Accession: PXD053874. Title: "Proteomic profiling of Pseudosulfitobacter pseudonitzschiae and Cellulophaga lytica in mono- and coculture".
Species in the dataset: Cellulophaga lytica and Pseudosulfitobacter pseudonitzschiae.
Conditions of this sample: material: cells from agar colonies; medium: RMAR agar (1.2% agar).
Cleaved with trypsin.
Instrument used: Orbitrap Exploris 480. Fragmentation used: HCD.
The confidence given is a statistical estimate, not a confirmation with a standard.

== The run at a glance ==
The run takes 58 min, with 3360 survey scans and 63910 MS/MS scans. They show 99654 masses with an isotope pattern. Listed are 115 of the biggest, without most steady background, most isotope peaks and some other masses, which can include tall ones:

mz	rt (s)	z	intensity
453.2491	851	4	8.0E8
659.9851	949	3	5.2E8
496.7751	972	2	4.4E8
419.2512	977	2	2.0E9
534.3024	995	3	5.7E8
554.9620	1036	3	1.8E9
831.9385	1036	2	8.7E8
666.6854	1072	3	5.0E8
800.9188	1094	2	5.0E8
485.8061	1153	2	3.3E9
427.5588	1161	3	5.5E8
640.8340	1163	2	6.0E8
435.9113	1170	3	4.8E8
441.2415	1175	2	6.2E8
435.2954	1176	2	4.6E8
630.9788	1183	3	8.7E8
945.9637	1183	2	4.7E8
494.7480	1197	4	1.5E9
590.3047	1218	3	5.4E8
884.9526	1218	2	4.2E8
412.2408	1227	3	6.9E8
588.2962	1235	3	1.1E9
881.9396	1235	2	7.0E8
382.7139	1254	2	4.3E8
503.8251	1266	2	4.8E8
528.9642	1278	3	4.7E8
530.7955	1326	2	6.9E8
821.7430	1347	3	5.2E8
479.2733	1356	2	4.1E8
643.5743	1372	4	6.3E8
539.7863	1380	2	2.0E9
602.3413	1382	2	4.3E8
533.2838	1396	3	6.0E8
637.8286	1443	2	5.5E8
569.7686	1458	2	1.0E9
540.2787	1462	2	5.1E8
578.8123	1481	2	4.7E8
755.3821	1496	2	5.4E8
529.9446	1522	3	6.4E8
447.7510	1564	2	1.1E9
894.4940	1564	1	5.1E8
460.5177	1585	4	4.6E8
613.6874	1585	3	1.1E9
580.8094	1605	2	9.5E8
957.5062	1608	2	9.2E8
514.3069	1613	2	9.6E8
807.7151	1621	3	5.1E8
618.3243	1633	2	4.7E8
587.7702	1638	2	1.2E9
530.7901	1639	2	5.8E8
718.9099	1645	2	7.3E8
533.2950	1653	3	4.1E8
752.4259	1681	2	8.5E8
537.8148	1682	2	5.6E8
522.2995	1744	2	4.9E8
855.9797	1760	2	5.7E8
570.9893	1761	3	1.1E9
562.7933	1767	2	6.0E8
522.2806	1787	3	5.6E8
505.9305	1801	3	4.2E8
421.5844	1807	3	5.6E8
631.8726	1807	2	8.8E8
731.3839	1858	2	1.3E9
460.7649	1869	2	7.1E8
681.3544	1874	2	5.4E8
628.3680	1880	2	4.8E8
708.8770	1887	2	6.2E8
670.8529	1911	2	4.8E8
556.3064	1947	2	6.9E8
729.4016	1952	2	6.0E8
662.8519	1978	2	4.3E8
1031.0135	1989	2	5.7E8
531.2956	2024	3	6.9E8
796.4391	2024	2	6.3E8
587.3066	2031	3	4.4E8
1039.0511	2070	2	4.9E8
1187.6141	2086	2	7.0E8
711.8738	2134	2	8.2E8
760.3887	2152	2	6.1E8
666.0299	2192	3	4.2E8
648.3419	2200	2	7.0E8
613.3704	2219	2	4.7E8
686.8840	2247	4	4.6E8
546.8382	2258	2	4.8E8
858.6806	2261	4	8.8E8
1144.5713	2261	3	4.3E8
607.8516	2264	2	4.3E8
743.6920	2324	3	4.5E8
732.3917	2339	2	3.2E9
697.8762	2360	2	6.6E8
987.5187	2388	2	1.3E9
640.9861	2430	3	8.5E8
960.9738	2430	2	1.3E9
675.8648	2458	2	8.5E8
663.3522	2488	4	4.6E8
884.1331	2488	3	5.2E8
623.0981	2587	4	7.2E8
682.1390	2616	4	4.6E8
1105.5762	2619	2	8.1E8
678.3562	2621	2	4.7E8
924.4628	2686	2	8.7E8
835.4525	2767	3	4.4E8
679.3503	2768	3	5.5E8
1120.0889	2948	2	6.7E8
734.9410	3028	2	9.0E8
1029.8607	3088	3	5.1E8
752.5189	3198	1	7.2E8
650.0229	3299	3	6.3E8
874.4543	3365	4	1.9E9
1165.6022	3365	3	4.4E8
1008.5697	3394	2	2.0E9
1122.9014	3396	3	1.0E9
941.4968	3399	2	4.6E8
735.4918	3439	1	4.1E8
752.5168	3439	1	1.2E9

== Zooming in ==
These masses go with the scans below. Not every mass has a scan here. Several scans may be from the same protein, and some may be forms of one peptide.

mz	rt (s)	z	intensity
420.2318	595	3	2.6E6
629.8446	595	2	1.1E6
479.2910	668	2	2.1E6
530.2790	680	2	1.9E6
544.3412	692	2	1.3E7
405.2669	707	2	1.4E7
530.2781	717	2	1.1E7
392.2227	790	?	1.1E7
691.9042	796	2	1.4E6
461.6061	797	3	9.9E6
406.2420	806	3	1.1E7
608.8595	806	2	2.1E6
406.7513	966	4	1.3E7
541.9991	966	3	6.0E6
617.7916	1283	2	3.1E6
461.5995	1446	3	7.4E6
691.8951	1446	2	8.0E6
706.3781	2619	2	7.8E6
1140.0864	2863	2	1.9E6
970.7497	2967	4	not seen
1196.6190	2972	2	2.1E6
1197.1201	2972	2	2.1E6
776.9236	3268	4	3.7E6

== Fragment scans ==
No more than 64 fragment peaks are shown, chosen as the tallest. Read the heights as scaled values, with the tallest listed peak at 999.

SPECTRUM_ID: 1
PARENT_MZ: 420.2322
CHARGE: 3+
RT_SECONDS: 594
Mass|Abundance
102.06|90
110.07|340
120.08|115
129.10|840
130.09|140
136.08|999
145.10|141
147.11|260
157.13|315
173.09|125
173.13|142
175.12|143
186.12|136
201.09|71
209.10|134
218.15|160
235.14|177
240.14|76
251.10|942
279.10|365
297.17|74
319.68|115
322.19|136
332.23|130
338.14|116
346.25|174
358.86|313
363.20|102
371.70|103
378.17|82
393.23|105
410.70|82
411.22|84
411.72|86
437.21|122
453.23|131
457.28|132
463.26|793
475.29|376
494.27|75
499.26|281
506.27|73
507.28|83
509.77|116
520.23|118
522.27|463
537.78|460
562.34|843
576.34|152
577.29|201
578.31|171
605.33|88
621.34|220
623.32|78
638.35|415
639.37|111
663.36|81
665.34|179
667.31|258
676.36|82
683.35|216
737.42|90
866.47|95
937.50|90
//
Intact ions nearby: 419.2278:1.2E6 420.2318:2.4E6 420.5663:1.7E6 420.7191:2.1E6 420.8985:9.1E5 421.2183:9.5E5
Putative peptide: AIHAEVYEKAK
Conf.: 99%
Marked peaks: Imm-Y = 136.08; y1-H2O = 129.10; b5 = 522.27; y9++ = 537.78; y5 = 638.35; y4 = 475.29; Imm-H = 110.07; a2 = 157.13; y9+++ = 358.86; y1 = 147.11; b6 = 621.34; y3 = 346.25; y2 = 218.15; y1-NH3 = 130.09; b3 = 322.19; y4-H2O = 457.28; int HAEV = 437.21; y5++ = 319.68; b4 = 393.23; y7 = 866.47; Imm-E = 102.06; y6 = 737.42; y8 = 937.50; a5 = 494.27

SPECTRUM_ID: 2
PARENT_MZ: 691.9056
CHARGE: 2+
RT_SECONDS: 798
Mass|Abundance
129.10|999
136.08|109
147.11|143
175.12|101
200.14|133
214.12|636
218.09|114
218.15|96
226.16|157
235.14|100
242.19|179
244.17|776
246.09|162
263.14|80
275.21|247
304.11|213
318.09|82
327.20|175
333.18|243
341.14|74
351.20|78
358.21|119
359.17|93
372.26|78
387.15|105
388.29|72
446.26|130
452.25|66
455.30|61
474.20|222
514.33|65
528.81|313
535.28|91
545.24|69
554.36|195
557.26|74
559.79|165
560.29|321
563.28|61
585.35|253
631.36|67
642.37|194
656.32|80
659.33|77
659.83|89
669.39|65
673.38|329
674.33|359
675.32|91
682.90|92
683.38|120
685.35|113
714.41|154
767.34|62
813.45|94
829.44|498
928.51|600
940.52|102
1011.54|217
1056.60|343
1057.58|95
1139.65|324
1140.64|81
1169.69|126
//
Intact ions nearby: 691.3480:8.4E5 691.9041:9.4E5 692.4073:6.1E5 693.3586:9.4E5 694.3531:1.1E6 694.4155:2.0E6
Putative peptide: VNIKVDAEAAKPK
Conf.: 99%
Marked peaks: y1-H2O = 129.10; y2 = 244.17; b2 = 214.12; y9 = 928.51; y8 = 829.44; y10 = 1056.60; b11 = 1139.65; y10++ = 528.81; y11++ = 585.35; b10 = 1011.54; b5 = 554.36; y12++ = 642.37; int IK = 242.19; b3 = 327.20; y2-H2O = 226.16; y7 = 714.41; y1 = 147.11; int AK = 200.14; y11 = 1169.69; int DAEA = 387.15; b9 = 940.52; precursor-H2O++ = 682.90; y3 = 372.26; y5 = 514.33; b6 = 669.39; b4 = 455.30

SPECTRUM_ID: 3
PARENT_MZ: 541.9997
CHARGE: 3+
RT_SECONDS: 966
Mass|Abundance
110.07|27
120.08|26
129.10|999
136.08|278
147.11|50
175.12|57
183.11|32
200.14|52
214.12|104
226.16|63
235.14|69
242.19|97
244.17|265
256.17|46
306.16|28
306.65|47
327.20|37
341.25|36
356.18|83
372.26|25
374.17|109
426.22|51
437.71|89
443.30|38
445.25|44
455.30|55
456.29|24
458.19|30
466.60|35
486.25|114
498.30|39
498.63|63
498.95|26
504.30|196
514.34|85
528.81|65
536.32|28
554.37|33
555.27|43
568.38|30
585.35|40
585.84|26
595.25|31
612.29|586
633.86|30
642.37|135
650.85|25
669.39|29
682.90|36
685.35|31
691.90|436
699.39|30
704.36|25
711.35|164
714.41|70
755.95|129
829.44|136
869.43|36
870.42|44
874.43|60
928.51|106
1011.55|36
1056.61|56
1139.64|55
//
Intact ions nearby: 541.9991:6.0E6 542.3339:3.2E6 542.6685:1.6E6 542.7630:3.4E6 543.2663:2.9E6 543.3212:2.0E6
Against scan 2, this peptide measures about 241.18 Da heavier. The peaks in common include scan 2's y5, y7, y8, y9, y10, y10++, y11++ and y12++. Moved by the same mass: that scan's b2 to 455.30 (b4 here), b3 to 568.38 (b5 here).
Putative peptide: IKVNIKVDAEAAKPK
Conf.: 99%
Marked peaks: y1-H2O = 129.10; y13++ = 691.90; y2 = 244.17; y14+++ = 504.30; y8 = 829.44; y12++ = 642.37; y14++ = 755.95; y9 = 928.51; b2 = 242.19; y5 = 514.34; y7 = 714.41; y10++ = 528.81; y2-H2O = 226.16; y10 = 1056.61; b4 = 455.30; y1 = 147.11; y11++ = 585.35; y4 = 443.30; int VNI = 327.20; y13-H2O++ = 682.90; b3 = 341.25; b5 = 568.38; y12-NH3++ = 633.86; precursor-NH3+++ = 536.32; y3 = 372.26; int IKVD = 456.29

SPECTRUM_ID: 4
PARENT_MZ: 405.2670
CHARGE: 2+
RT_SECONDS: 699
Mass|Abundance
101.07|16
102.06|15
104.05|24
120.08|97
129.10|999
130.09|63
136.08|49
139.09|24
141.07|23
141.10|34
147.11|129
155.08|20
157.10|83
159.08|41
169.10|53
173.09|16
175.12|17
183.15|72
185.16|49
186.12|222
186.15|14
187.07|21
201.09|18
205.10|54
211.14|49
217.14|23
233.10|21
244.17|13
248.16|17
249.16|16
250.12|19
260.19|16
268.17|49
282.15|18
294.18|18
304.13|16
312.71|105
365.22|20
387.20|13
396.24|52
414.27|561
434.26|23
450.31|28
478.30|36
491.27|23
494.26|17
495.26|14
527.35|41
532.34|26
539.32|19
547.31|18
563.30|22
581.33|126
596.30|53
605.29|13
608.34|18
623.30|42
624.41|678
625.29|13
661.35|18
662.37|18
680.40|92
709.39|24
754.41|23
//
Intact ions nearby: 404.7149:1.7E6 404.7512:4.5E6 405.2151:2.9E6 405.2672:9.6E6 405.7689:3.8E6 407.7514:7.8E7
Putative peptide: GKPLPGIK
Conf.: 99%
Marked peaks: y1-H2O = 129.10; y6 = 624.41; y4 = 414.27; b2 = 186.12; y1 = 147.11; y6++ = 312.71; int PL-CO = 183.15; y1-NH3 = 130.09; b2-NH3 = 169.10; int LPG = 268.17; int PL = 211.14; y5 = 527.35; int PLPGI = 478.30; int PLPG = 365.22; int PG = 155.08; y2 = 260.19

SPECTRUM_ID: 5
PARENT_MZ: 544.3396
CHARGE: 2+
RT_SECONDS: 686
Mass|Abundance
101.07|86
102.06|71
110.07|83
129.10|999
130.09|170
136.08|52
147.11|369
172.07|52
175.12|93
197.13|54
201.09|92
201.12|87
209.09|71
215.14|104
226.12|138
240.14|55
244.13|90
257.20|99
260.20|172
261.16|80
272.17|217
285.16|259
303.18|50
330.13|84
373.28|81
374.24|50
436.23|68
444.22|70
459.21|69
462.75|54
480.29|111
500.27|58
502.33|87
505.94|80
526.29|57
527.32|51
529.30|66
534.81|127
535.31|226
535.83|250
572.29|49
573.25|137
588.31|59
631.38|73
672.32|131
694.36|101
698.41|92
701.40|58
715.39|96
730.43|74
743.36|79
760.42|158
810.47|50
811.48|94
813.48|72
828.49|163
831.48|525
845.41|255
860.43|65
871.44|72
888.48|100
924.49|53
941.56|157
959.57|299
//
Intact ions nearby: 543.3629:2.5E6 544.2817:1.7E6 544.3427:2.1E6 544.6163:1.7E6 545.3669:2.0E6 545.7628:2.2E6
Putative peptide: KKTEVEILK
Conf.: 99%
Marked peaks: y1-H2O = 129.10; y7 = 831.48; y1 = 147.11; y8 = 959.57; precursor-NH3++ = 535.83; y2 = 260.20; y1-NH3 = 130.09; b7 = 828.49; b8 = 941.56; y8++ = 480.29; b2 = 257.20; b6 = 715.39; y4 = 502.33; y3 = 373.28; y6 = 730.43; y7-H2O = 813.48; Imm-E = 102.06; int TEVE = 459.21; b7-H2O = 810.47
Likely also present: DKAEEVAQEEKINK (3+, m/z 544.28): b2 = 244.13; y2 = 261.16; y3 = 374.24; b5 = 573.25; y5 = 631.38; b6 = 672.32; y6 = 760.42; y7 = 888.48

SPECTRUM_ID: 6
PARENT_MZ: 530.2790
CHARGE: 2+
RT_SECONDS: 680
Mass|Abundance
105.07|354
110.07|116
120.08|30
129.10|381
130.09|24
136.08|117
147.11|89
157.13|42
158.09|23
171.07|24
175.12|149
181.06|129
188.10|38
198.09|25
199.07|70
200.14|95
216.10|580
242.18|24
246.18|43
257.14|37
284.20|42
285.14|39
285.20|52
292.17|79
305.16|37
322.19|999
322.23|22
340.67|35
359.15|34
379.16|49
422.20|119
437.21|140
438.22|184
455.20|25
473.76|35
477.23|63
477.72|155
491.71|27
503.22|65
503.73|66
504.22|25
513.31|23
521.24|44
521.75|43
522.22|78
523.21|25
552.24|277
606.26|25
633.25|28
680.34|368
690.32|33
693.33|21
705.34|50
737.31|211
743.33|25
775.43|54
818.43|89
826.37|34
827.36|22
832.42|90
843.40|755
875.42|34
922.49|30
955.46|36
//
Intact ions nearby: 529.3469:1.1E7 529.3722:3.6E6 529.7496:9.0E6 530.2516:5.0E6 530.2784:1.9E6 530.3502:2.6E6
Relative to scan 1, the neutral mass is about 199.13 Da lighter. The peaks in common include that scan's b3 and y1. Shifted by that mass, divided by the ion's charge: that scan's y9++ to 438.22 (y7++ here).
Putative peptide: AIHAEVYEK
Conf.: 75%
Also possible: something unlisted, probability 25%
Marked peaks: b3 = 322.19; y1-H2O = 129.10; y7++ = 438.22; Imm-Y = 136.08; Imm-H = 110.07; y1 = 147.11; precursor-NH3++ = 521.75; a2 = 157.13; y7 = 875.42; y1-NH3 = 130.09
Likely also present: SQYKDDFR (2+, m/z 529.75): y1 = 175.12; b2 = 216.10; b3 = 379.16; y3 = 437.21; y4 = 552.24; y5 = 680.34; b6 = 737.31; y6 = 843.40

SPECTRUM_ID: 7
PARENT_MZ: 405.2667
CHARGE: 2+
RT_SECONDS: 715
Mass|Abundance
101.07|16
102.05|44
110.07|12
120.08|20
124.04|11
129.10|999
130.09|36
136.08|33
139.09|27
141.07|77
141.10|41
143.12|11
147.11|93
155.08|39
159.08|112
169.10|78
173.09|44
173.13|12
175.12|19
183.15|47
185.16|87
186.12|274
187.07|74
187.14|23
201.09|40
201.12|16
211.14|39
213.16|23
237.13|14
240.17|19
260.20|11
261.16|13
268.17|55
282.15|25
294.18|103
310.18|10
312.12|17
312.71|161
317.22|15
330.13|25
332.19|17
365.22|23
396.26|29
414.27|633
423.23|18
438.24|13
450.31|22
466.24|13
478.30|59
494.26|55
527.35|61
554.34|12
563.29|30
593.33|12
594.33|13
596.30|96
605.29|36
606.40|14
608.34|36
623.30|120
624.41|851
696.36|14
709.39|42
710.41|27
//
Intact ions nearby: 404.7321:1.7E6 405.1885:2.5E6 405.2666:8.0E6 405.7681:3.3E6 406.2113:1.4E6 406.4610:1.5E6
The same precursor as scan 4 and at about the same time. Shared peaks include scan 4's b2, y1, y2, y4, y5, y6 and y6++.
Putative peptide: GKPLPGIK
Conf.: 99%
Marked peaks: y1-H2O = 129.10; y6 = 624.41; y4 = 414.27; b2 = 186.12; y6++ = 312.71; y1 = 147.11; b2-NH3 = 169.10; y5 = 527.35; int PLPGI = 478.30; int LPG = 268.17; int PL-CO = 183.15; int PG = 155.08; int PL = 211.14; y1-NH3 = 130.09; b4 = 396.26; int PLPG = 365.22; y3 = 317.22; y2 = 260.20

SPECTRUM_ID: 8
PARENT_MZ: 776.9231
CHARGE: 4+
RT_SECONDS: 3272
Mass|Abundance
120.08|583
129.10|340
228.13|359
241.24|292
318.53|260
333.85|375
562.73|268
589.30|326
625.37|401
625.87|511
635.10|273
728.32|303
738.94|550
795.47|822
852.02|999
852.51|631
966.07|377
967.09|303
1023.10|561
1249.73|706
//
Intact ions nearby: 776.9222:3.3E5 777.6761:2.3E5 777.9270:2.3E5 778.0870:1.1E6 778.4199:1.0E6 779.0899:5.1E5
Putative peptide: VGFGEVDENLNDLILNIPIKDFNIFKK
Conf.: 90%
Marked peaks: y14++ = 852.02; y13++ = 795.47; y10 = 1249.73; Imm-F = 120.08; y17++ = 1023.10; y12++ = 738.94; y10++ M+1 = 625.87; y10++ = 625.37; y16++ = 966.07; a2 = 129.10; b6 = 589.30

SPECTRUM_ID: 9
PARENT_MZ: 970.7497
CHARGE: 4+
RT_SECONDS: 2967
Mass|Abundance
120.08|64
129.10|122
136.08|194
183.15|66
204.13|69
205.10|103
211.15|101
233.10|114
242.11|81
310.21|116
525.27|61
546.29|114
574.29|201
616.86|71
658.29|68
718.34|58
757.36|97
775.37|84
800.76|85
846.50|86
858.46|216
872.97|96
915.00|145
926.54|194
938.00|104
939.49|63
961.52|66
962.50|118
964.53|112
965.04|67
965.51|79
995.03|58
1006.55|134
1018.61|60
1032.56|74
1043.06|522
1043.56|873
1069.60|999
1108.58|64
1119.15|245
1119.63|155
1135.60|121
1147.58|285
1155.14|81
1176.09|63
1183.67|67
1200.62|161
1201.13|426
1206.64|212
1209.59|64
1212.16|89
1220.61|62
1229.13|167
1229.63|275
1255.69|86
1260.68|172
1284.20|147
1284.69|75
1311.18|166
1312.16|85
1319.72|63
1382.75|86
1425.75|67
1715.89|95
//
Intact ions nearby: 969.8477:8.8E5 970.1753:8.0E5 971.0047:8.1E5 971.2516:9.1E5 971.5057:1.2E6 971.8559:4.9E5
Putative peptide: MGFKVGLLDADIYGPSMPIMFDVAQEKPLAVNIDGK
Conf.: 90%
Marked peaks: y19++ M+1 = 1043.56; y19++ = 1043.06; y22++ M+1 = 1201.13; b11 = 1147.58; y23++ M+1 = 1229.63; b11++ = 574.29; y9 = 926.54; Imm-Y = 136.08; b12 = 1260.68; y23++ = 1229.13; y22++ = 1200.62; y1-H2O = 129.10; y5 = 546.29; y17++ = 938.00; b32-H2O++ = 1715.89; y13 = 1382.75; b8 = 846.50; y22+++ = 800.76; int GPS = 242.11; b10 = 1032.56; y2 = 204.13; y11 = 1183.67; b9 = 961.52; y20++ = 1108.58; Imm-F = 120.08; y23-NH3++ = 1220.61

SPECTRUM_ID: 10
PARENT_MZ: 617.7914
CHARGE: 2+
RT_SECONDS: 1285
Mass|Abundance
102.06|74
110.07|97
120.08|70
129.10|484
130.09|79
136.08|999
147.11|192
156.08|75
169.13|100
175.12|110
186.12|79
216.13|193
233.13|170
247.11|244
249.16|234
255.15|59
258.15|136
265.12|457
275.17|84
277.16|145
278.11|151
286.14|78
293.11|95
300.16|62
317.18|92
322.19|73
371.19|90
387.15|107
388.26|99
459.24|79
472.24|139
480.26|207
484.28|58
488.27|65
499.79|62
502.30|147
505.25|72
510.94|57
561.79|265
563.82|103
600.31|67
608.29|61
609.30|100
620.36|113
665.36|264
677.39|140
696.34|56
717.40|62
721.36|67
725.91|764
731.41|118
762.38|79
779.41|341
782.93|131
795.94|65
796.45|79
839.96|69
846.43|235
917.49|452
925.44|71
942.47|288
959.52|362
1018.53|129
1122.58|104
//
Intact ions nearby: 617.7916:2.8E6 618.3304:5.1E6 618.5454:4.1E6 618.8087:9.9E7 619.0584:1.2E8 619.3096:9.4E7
Putative peptide: EYYNYNLQK
Conf.: 99%
Marked peaks: Imm-Y = 136.08; y1-H2O = 129.10; a2 = 265.12; y6 = 779.41; y7 = 942.47; y5 = 665.36; y1 = 147.11; y4 = 502.30; y2-NH3 = 258.15; y3 = 388.26; b2 = 293.11; y2 = 275.17; y1-NH3 = 130.09; y6-NH3 = 762.38; a1 = 102.06; y7-NH3 = 925.44
Likely also present: SKTPVLDNFGR (2+, m/z 617.34): y1 = 175.12; b2 = 216.13; b3 = 317.18; y6 = 721.36; y8 = 917.49; y9 = 1018.53

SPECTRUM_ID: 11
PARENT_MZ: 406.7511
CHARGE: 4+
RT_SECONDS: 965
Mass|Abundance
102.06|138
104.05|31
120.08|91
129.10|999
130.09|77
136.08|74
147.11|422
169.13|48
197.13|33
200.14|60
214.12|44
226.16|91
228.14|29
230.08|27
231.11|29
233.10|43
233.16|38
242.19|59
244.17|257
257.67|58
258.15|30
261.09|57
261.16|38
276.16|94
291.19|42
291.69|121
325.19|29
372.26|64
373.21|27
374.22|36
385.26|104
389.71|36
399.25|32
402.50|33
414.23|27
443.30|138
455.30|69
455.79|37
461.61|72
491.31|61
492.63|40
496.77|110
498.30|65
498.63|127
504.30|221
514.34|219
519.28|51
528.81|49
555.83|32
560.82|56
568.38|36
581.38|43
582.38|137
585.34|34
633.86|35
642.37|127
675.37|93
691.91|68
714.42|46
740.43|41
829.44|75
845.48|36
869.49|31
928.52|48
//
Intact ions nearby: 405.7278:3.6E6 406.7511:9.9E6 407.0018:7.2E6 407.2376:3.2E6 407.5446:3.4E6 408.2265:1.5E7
The same neutral mass as scan 3, in a different charge state and at about the same time. Shared peaks include scan 3's y7, y8, y9, y10++, y11++, y12++, y13++ and y14+++.
Putative peptide: IKVNIKVDAEAAKPK
Conf.: 99%
Marked peaks: y1-H2O = 129.10; y1 = 147.11; y2 = 244.17; y14+++ = 504.30; y5 = 514.34; Imm-E = 102.06; y4 = 443.30; y12++ = 642.37; y2-H2O = 226.16; y1-NH3 = 130.09; y8 = 829.44; y13+++ = 461.61; b4 = 455.30; y13++ = 691.91; y3 = 372.26; b9++ = 491.31; int AK = 200.14; b2 = 242.19; y5++ = 257.67; y10++ = 528.81; y9 = 928.52; y7 = 714.42; int VN = 214.12; b8++ = 455.79; b5 = 568.38; y12-NH3++ = 633.86; y11++ = 585.34; precursor-NH3++++ = 402.50; b10++ = 555.83; int NI = 228.14; int KVDA = 414.23

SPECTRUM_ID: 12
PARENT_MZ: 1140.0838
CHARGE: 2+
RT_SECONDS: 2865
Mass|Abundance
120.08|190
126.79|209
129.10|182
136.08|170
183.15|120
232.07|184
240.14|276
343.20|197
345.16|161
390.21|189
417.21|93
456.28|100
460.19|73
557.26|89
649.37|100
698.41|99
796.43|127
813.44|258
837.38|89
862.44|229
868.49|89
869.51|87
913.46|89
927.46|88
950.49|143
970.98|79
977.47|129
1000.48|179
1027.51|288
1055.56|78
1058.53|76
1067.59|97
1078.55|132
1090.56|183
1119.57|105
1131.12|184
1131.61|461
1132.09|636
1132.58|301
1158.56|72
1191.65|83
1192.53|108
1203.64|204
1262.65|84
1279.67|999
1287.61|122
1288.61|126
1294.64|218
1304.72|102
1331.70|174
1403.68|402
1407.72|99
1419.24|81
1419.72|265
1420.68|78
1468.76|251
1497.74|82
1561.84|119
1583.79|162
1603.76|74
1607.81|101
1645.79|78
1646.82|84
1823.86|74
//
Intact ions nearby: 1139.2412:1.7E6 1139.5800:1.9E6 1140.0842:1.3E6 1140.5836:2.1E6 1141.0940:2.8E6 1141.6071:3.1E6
Putative peptide: GC[+71.0371]IVDLDNVPDGTIFNQFIK
Conf.: 80%
Also possible: something unlisted, probability 20%
Marked peaks: y11 = 1279.67; Imm-F = 120.08; b2 = 232.07; y1-H2O = 129.10; b9 = 1000.48; b3 = 345.16; y6 = 796.43; y14 = 1607.81; y5 = 649.37; y9 = 1067.59; y11-NH3 = 1262.65

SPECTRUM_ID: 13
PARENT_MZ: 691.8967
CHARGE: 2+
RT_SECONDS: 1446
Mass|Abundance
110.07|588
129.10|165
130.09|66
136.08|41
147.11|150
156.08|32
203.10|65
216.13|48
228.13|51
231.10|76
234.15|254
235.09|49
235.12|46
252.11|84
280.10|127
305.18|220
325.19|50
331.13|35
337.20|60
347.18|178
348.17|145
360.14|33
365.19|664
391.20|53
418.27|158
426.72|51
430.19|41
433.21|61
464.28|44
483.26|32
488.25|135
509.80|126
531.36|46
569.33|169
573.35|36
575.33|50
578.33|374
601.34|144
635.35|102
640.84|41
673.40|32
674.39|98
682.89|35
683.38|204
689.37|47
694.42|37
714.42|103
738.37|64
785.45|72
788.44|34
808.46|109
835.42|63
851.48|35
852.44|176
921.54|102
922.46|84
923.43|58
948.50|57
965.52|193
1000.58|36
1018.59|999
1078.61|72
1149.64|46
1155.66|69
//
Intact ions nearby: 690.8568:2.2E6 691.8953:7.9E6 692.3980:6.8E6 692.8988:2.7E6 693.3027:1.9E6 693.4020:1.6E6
Putative peptide: INHPINYIIASK
Conf.: 99%
Marked peaks: y9 = 1018.59; b3 = 365.19; Imm-H = 110.07; y10++ = 578.33; y2 = 234.15; y3 = 305.18; precursor-NH3++ = 683.38; b8 = 965.52; b3-H2O = 347.18; b7 = 852.44; y10-H2O++ = 569.33; y1-H2O = 129.10; y4 = 418.27; y1 = 147.11; b3-NH3 = 348.17; int PINYI = 601.34; int PINY = 488.25; y9++ = 509.80; y7 = 808.46; int PINYII = 714.42; y11++ = 635.35; y8 = 921.54; int NH = 252.11; b9 = 1078.61; y10 = 1155.66; y1-NH3 = 130.09; b7-NH3 = 835.42; a3 = 337.20; b8-NH3 = 948.50; int INY = 391.20; b2 = 228.13; b7++ = 426.72; int PIN = 325.19; b5 = 575.33; y2-H2O = 216.13; b6 = 689.37; y5 = 531.36; b10 = 1149.64; int HP = 235.12; Imm-Y = 136.08; y6 = 694.42; y9-H2O = 1000.58; precursor-H2O++ = 682.89; b8++ = 483.26

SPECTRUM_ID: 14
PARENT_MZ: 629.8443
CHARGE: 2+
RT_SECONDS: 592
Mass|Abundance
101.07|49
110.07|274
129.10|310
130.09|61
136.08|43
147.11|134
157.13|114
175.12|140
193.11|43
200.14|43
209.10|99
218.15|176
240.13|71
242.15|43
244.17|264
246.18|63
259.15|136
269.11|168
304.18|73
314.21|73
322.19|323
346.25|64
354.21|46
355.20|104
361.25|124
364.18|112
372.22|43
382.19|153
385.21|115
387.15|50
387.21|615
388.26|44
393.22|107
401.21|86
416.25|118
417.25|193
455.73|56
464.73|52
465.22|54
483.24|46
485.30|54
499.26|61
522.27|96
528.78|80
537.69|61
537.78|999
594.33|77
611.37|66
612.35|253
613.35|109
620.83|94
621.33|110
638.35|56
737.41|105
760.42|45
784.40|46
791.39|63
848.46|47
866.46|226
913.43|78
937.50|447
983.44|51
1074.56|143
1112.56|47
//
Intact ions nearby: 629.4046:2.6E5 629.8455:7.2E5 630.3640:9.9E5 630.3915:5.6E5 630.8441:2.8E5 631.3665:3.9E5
The same neutral mass as scan 1, in a different charge state and at about the same time. Recurring here: that scan's y1, y2, y3, y5, y6, y7, y8 and y9++.
Putative peptide: AIHAEVYEKAK
Conf.: 99%
Marked peaks: y9++ = 537.78; y8 = 937.50; b3 = 322.19; y1-H2O = 129.10; Imm-H = 110.07; y7 = 866.46; y2 = 218.15; y9 = 1074.56; y1 = 147.11; a2 = 157.13; b6 = 621.33; b4 = 393.22; y6 = 737.41; int HA = 209.10; b5 = 522.27; precursor-H2O++ = 620.83; y9-H2O++ = 528.78; b8 = 913.43; y10++ = 594.33; b3-H2O = 304.18; y3 = 346.25; y1-NH3 = 130.09; y5 = 638.35; y7-H2O = 848.46; b10 = 1112.56; b7 = 784.40; y2-H2O = 200.14; Imm-Y = 136.08

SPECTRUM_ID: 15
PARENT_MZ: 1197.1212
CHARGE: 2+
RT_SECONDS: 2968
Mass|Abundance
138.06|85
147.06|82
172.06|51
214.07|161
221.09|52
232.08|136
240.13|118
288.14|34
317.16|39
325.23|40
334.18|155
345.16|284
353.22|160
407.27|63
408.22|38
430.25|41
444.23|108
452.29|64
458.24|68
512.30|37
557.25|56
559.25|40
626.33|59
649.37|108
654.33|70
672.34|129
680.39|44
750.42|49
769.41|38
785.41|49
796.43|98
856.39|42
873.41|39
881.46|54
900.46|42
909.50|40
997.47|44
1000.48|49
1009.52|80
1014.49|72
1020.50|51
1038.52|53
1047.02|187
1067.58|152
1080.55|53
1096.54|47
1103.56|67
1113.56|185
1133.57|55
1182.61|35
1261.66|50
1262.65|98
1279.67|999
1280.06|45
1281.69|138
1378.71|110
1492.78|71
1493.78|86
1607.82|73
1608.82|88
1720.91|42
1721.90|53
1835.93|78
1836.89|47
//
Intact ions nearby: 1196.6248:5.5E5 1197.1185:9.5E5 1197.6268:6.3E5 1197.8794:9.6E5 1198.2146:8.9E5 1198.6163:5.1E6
Putative peptide: IGC[+71.0371]IVDLDNVPDGTIFNQFIK as its M+1 isotope
Conf.: 90%
Marked peaks: y11 = 1279.67; b3 = 345.16; b10 = 1113.56; y9 = 1067.58; b6 = 672.34; y12 = 1378.71; y5 = 649.37; int GC[+71.0371]IV = 444.23; y11-NH3 = 1262.65; y6 = 796.43; y14 M+1 = 1608.82; y13 M+1 = 1493.78; y16 = 1835.93; y14 = 1607.82; b9 = 1014.49; y13 = 1492.78; b6-H2O = 654.33; b4 = 458.24; y3 = 407.27; y15 M+1 = 1721.90; y11-H2O = 1261.66; b7 = 785.41; b10-NH3 = 1096.54; b9-NH3 = 997.47; b8 = 900.46; y15 = 1720.91; a4 = 430.25; y7 = 909.50; a3 = 317.16; y10 = 1182.61; int C[+71.0371]I = 288.14

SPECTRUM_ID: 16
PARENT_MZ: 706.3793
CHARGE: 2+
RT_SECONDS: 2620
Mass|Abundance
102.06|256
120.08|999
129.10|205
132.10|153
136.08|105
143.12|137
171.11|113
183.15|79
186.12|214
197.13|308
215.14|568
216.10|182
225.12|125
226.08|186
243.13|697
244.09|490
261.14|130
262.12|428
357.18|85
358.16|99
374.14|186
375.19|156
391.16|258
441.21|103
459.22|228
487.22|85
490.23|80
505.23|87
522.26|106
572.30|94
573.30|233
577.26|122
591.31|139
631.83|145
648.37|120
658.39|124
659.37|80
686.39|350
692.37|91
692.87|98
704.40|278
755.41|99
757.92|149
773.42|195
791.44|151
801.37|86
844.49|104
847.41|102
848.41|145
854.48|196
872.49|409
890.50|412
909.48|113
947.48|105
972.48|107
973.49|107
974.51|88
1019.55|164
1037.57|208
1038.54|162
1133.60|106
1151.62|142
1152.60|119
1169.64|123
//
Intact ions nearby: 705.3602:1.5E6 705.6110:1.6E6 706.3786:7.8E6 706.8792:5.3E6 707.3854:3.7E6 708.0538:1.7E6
Putative peptide: ELGKYLSVFNEI
Conf.: 99%
Marked peaks: Imm-F = 120.08; b2 = 243.13; a2 = 215.14; int NE = 244.09; int FN = 262.12; b8 = 890.50; b8-H2O = 872.49; b6-H2O = 686.39; b6 = 704.40; int FNE = 391.16; a1 = 102.06; b5-H2O = 573.30; int GK = 186.12; b9 = 1037.57; b7-H2O = 773.42; int NE-H2O = 226.08; int NE-CO = 216.10; b9-H2O = 1019.55; y3 = 375.19; y1 = 132.10; b7 = 791.44; b11-H2O++ = 631.83; b10 = 1151.62; b5 = 591.31; int LG-CO = 143.12; y2 = 261.14; b2-H2O = 225.12; y10-NH3 = 1152.60; int LG = 171.11; y4 = 522.26; b10-H2O = 1133.60; Imm-Y = 136.08; y3-NH3 = 358.16; y4-NH3 = 505.23; y3-H2O = 357.18; int VFNE = 490.23

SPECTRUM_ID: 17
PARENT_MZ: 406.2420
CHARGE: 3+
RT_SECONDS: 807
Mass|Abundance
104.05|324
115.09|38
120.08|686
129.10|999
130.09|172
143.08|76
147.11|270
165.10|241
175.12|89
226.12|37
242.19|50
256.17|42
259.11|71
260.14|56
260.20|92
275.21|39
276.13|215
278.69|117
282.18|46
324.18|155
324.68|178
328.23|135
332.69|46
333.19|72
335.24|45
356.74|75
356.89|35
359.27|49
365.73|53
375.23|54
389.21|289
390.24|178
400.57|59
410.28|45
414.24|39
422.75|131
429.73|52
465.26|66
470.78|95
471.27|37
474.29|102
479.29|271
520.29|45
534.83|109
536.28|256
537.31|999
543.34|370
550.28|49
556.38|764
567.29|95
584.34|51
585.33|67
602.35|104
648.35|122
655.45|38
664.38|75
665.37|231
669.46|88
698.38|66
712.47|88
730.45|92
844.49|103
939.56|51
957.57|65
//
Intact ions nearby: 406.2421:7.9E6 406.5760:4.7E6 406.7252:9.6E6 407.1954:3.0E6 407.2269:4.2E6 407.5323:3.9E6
Putative peptide: MKLNKQDVLK
Conf.: 99%
Marked peaks: y1-H2O = 129.10; y9++ = 543.34; Imm-M = 104.05; y8++ = 479.29; y1 = 147.11; y1-NH3 = 130.09; y7++ = 422.75; y9-NH3++ = 534.83; y5 = 602.35; y7 = 844.49; y4 = 474.29; y8-NH3++ = 470.78; y2 = 260.20; y6 = 730.45; y5-NH3 = 585.33; y8 = 957.57; precursor-NH3+++ = 400.57; b2 = 260.14; y6++ = 365.73; b7++ = 429.73; y5-H2O = 584.34; y8-H2O = 939.56; y2-H2O = 242.19; y3 = 359.27; y7-NH3++ = 414.24

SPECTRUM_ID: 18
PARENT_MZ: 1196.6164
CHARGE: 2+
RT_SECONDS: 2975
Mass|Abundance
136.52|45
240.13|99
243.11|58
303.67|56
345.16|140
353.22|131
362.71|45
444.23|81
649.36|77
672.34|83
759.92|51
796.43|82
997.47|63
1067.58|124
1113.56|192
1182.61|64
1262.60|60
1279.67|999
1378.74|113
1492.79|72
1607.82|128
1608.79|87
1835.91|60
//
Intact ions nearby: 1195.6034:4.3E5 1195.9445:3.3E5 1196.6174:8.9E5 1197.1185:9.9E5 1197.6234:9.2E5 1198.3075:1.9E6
Putative peptide: IGC[+71.0371]IVDLDNVPDGTIFNQFIK
Conf.: 90%
Marked peaks: y11 = 1279.67; b10 = 1113.56; b3 = 345.16; y14 = 1607.82; y9 = 1067.58; y12 = 1378.74; b6 = 672.34; y6 = 796.43; y5 = 649.36; y13 = 1492.79; y10 = 1182.61; b9-NH3 = 997.47; y16 = 1835.91; int NQ = 243.11

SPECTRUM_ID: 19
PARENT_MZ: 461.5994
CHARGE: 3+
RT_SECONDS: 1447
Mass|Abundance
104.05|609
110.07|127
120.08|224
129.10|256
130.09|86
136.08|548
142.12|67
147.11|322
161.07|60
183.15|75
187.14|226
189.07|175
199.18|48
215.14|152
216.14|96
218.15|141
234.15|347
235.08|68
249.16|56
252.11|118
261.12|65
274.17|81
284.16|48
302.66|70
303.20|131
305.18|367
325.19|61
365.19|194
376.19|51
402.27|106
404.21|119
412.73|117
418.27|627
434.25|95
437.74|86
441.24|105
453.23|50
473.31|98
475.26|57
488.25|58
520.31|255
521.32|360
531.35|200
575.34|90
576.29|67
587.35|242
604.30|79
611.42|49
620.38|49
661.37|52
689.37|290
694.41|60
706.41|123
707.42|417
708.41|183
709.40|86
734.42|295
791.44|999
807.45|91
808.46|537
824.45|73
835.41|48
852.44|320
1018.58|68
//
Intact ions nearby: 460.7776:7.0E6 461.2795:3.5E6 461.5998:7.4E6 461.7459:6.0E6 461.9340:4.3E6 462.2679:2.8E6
The same neutral mass as scan 13, at another charge and at about the same time. Recurring here: scan 13's y1, y2, y3, y4, y5, y6, y7 and y9.
Putative peptide: INHPINYIIASK
Conf.: 99%
Marked peaks: y4 = 418.27; Imm-Y = 136.08; y7 = 808.46; y3 = 305.18; y2 = 234.15; y1 = 147.11; b7 = 852.44; b6 = 689.37; y1-H2O = 129.10; y5 = 531.35; b3 = 365.19; Imm-H = 110.07; int NH = 252.11; y2-H2O = 216.14; b5 = 575.34; y1-NH3 = 130.09; a7 = 824.45; y9 = 1018.58; int PIN = 325.19; y6 = 694.41; int PINY = 488.25; b7-NH3 = 835.41

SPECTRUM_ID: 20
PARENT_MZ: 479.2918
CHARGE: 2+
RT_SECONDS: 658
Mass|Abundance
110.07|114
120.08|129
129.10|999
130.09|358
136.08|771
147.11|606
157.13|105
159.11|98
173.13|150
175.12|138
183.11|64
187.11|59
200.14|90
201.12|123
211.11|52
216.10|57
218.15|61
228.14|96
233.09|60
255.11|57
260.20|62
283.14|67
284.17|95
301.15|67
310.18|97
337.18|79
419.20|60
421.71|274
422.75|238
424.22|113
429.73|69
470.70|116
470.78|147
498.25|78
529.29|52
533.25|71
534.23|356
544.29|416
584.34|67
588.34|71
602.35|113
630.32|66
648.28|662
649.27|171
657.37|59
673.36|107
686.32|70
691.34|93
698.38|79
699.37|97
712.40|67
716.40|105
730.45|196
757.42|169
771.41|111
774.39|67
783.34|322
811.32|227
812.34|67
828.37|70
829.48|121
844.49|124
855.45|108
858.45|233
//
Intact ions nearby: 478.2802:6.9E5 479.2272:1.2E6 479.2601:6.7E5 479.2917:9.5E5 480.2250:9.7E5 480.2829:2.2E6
Compared with scan 17, this peptide measures about 259.14 Da lighter. Shared peaks include scan 17's y1, y2, y5, y6, y7 and y7++.
Putative peptide: LNKQDVLK
Conf.: 99%
Marked peaks: y1-H2O = 129.10; y1 = 147.11; y1-NH3 = 130.09; y7++ = 422.75; y6 = 730.45; precursor-NH3++ = 470.78; y7 = 844.49; y5 = 602.35; b2 = 228.14; a2 = 200.14; b6 = 698.38; y5-H2O = 584.34; y2 = 260.20; b2-NH3 = 211.11
Likely also present: DRFDNYK (2+, m/z 479.23): y2 = 310.18; b3 = 419.20; y3 = 424.22; b4 = 534.23; b5 = 648.28; y5 = 686.32

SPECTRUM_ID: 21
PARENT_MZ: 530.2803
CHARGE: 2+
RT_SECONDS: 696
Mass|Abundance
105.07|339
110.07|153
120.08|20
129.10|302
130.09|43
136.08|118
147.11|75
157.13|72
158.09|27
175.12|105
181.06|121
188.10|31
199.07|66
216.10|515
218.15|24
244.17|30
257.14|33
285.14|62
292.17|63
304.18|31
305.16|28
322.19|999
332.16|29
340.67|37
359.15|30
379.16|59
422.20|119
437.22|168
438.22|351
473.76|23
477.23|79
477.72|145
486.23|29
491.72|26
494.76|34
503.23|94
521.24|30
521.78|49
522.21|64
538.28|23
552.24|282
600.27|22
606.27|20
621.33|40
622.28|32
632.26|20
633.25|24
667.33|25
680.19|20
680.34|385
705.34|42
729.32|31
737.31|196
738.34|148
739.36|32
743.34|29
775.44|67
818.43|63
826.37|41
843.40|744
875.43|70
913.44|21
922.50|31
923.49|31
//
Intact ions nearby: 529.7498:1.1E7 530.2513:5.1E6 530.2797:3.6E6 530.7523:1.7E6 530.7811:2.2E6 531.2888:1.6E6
Relative to scan 14, the neutral mass is about 199.13 Da lighter. Recurring here: scan 14's b3, b6, b8 and y1. Shifted by that mass, divided by the ion's charge: scan 14's y6 to 538.28 (y4 here), y7 to 667.33 (y5 here), y9 to 875.43 (y7 here), y9++ to 438.22 (y7++ here), y10++ to 494.76 (y8++ here).
Putative peptide: AIHAEVYEK
Conf.: 99%
Marked peaks: b3 = 322.19; y7++ = 438.22; y1-H2O = 129.10; Imm-H = 110.07; Imm-Y = 136.08; y1 = 147.11; a2 = 157.13; y7 = 875.43; y1-NH3 = 130.09; b6 = 621.33; y8++ = 494.76; b3-H2O = 304.18; y5 = 667.33; y4 = 538.28; b8 = 913.44
Likely also present: SQYKDDFR (2+, m/z 529.75): y1 = 175.12; b2 = 216.10; b3 = 379.16; y3 = 437.22; y4 = 552.24; b5 = 622.28; y5 = 680.34; b6 = 737.31; y6 = 843.40

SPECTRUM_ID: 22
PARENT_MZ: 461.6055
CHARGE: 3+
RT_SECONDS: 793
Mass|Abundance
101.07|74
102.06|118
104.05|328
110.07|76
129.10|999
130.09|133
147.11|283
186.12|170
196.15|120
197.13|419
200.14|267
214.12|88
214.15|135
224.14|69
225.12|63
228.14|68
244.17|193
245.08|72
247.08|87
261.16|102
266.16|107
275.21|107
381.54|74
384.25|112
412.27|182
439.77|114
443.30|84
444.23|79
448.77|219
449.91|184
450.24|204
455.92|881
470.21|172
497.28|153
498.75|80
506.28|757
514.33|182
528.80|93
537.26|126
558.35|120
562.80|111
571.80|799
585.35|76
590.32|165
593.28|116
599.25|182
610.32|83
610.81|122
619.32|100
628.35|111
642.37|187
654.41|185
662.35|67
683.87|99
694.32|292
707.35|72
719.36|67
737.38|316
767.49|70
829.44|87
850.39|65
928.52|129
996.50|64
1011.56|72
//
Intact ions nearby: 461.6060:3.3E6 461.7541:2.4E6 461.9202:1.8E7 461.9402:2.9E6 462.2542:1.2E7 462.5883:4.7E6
Same neutral mass as scan 2, in a different charge state and at about the same time. The peaks in common include scan 2's y1, y2, y5, y8, y9, y10++, y11++ and y12++.
Putative peptide: VNIKVDAEAAKPK
Conf.: 99%
Marked peaks: y1-H2O = 129.10; b10++ = 506.28; y1 = 147.11; y2 = 244.17; y12++ = 642.37; y5 = 514.33; a2 = 186.12; b10-H2O++ = 497.28; y1-NH3 = 130.09; y9 = 928.52; Imm-E = 102.06; y10++ = 528.80; b2 = 214.12; y8 = 829.44; y4 = 443.30; y11++ = 585.35; b10 = 1011.56

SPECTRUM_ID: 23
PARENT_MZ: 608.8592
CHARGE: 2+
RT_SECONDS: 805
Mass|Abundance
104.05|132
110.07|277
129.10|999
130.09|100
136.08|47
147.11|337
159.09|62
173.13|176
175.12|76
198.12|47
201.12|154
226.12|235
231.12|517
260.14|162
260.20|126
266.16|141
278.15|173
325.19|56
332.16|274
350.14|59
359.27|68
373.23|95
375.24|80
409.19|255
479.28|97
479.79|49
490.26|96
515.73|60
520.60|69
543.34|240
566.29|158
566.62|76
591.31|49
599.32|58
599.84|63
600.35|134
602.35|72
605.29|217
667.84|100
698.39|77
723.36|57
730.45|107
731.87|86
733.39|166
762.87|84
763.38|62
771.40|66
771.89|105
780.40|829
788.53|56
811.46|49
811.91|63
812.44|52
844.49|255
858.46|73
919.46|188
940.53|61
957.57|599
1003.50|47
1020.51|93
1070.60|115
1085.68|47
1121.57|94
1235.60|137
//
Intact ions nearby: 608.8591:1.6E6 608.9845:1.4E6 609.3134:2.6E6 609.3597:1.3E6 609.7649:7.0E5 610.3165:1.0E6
Same neutral mass as scan 17, in a different charge state and at about the same time. The peaks in common include scan 17's y1, y2, y3, y5, y6, y7, y8 and y9++.
Putative peptide: MKLNKQDVLK
Conf.: 99%
Marked peaks: y1-H2O = 129.10; y8 = 957.57; y1 = 147.11; y7 = 844.49; y9++ = 543.34; b2 = 260.14; precursor-NH3++ = 600.35; Imm-M = 104.05; y2 = 260.20; b9 = 1070.60; y6 = 730.45; y1-NH3 = 130.09; b3 = 373.23; b7 = 858.46; y5 = 602.35; y3 = 359.27
Likely also present: KHPQVNTTWKDDVTR (3+, m/z 608.98): y1 = 175.12; b2 = 266.16; y3 = 375.24; y4 = 490.26; y5 = 605.29; y6 = 733.39; y7 = 919.46; y8 = 1020.51; y10 = 1235.60

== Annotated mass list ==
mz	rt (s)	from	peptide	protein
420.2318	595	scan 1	AIHAEVYEKAK	Iron-sulfur cluster carrier protein (F0RD26)
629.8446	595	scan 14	AIHAEVYEKAK	Iron-sulfur cluster carrier protein (F0RD26)
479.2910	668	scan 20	LNKQDVLK	Iron-sulfur cluster carrier protein (F0RD26)
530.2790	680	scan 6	AIHAEVYEK (uncertain)	Iron-sulfur cluster carrier protein (F0RD26), if the peptide is right
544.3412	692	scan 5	KKTEVEILK	Iron-sulfur cluster carrier protein (F0RD26)
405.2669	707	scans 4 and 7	GKPLPGIK	Iron-sulfur cluster carrier protein (F0RD26)
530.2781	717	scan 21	AIHAEVYEK	Iron-sulfur cluster carrier protein (F0RD26)
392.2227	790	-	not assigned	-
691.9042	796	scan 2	VNIKVDAEAAKPK	Iron-sulfur cluster carrier protein (F0RD26)
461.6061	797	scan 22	VNIKVDAEAAKPK	Iron-sulfur cluster carrier protein (F0RD26)
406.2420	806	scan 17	MKLNKQDVLK	Iron-sulfur cluster carrier protein (F0RD26)
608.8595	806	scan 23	MKLNKQDVLK	Iron-sulfur cluster carrier protein (F0RD26)
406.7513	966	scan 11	IKVNIKVDAEAAKPK	Iron-sulfur cluster carrier protein (F0RD26)
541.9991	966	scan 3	IKVNIKVDAEAAKPK	Iron-sulfur cluster carrier protein (F0RD26)
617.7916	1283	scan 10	EYYNYNLQK	Beta-lactamase class A catalytic domain-containing protein (F0R9I4)
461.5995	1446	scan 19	INHPINYIIASK	Beta-lactamase class A catalytic domain-containing protein (F0R9I4)
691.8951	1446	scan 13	INHPINYIIASK	Beta-lactamase class A catalytic domain-containing protein (F0R9I4)
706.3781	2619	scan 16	ELGKYLSVFNEI	Uncharacterized protein (F0RF95)
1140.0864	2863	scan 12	GC[+71.0371]IVDLDNVPDGTIFNQFIK (uncertain)	Uncharacterized protein (F0RF95), if the peptide is right
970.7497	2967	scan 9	MGFKVGLLDADIYGPSMPIMFDVAQEKPLAVNIDGK	Iron-sulfur cluster carrier protein (F0RD26)
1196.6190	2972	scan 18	IGC[+71.0371]IVDLDNVPDGTIFNQFIK	Uncharacterized protein (F0RF95)
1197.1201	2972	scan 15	IGC[+71.0371]IVDLDNVPDGTIFNQFIK as its M+1 isotope	Uncharacterized protein (F0RF95)
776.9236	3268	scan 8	VGFGEVDENLNDLILNIPIKDFNIFKK	Uncharacterized protein (F0RF95)

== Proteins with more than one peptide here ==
- Scans 1, 2, 3, 4, 5, 7, 9, 11, 14, 17, 20, 21, 22 and 23: 9 peptides of Iron-sulfur cluster carrier protein (Celly_0881, F0RD26). These scans cover residues 1-10, 55-89, 95-102 and 130-165 of its 380 residues. Scan 6 may belong here too.
- Scans 8, 15, 16 and 18: 3 peptides of Uncharacterized protein (Celly_3295, F0RF95). These scans cover residues 38-58 and 138-176 of its 176 residues. Scan 12 may belong here too.
- Scans 10, 13 and 19: 2 peptides of Beta-lactamase class A catalytic domain-containing protein (Celly_0471, F0R9I4). These scans cover residues 24-35 and 370-378 of its 381 residues.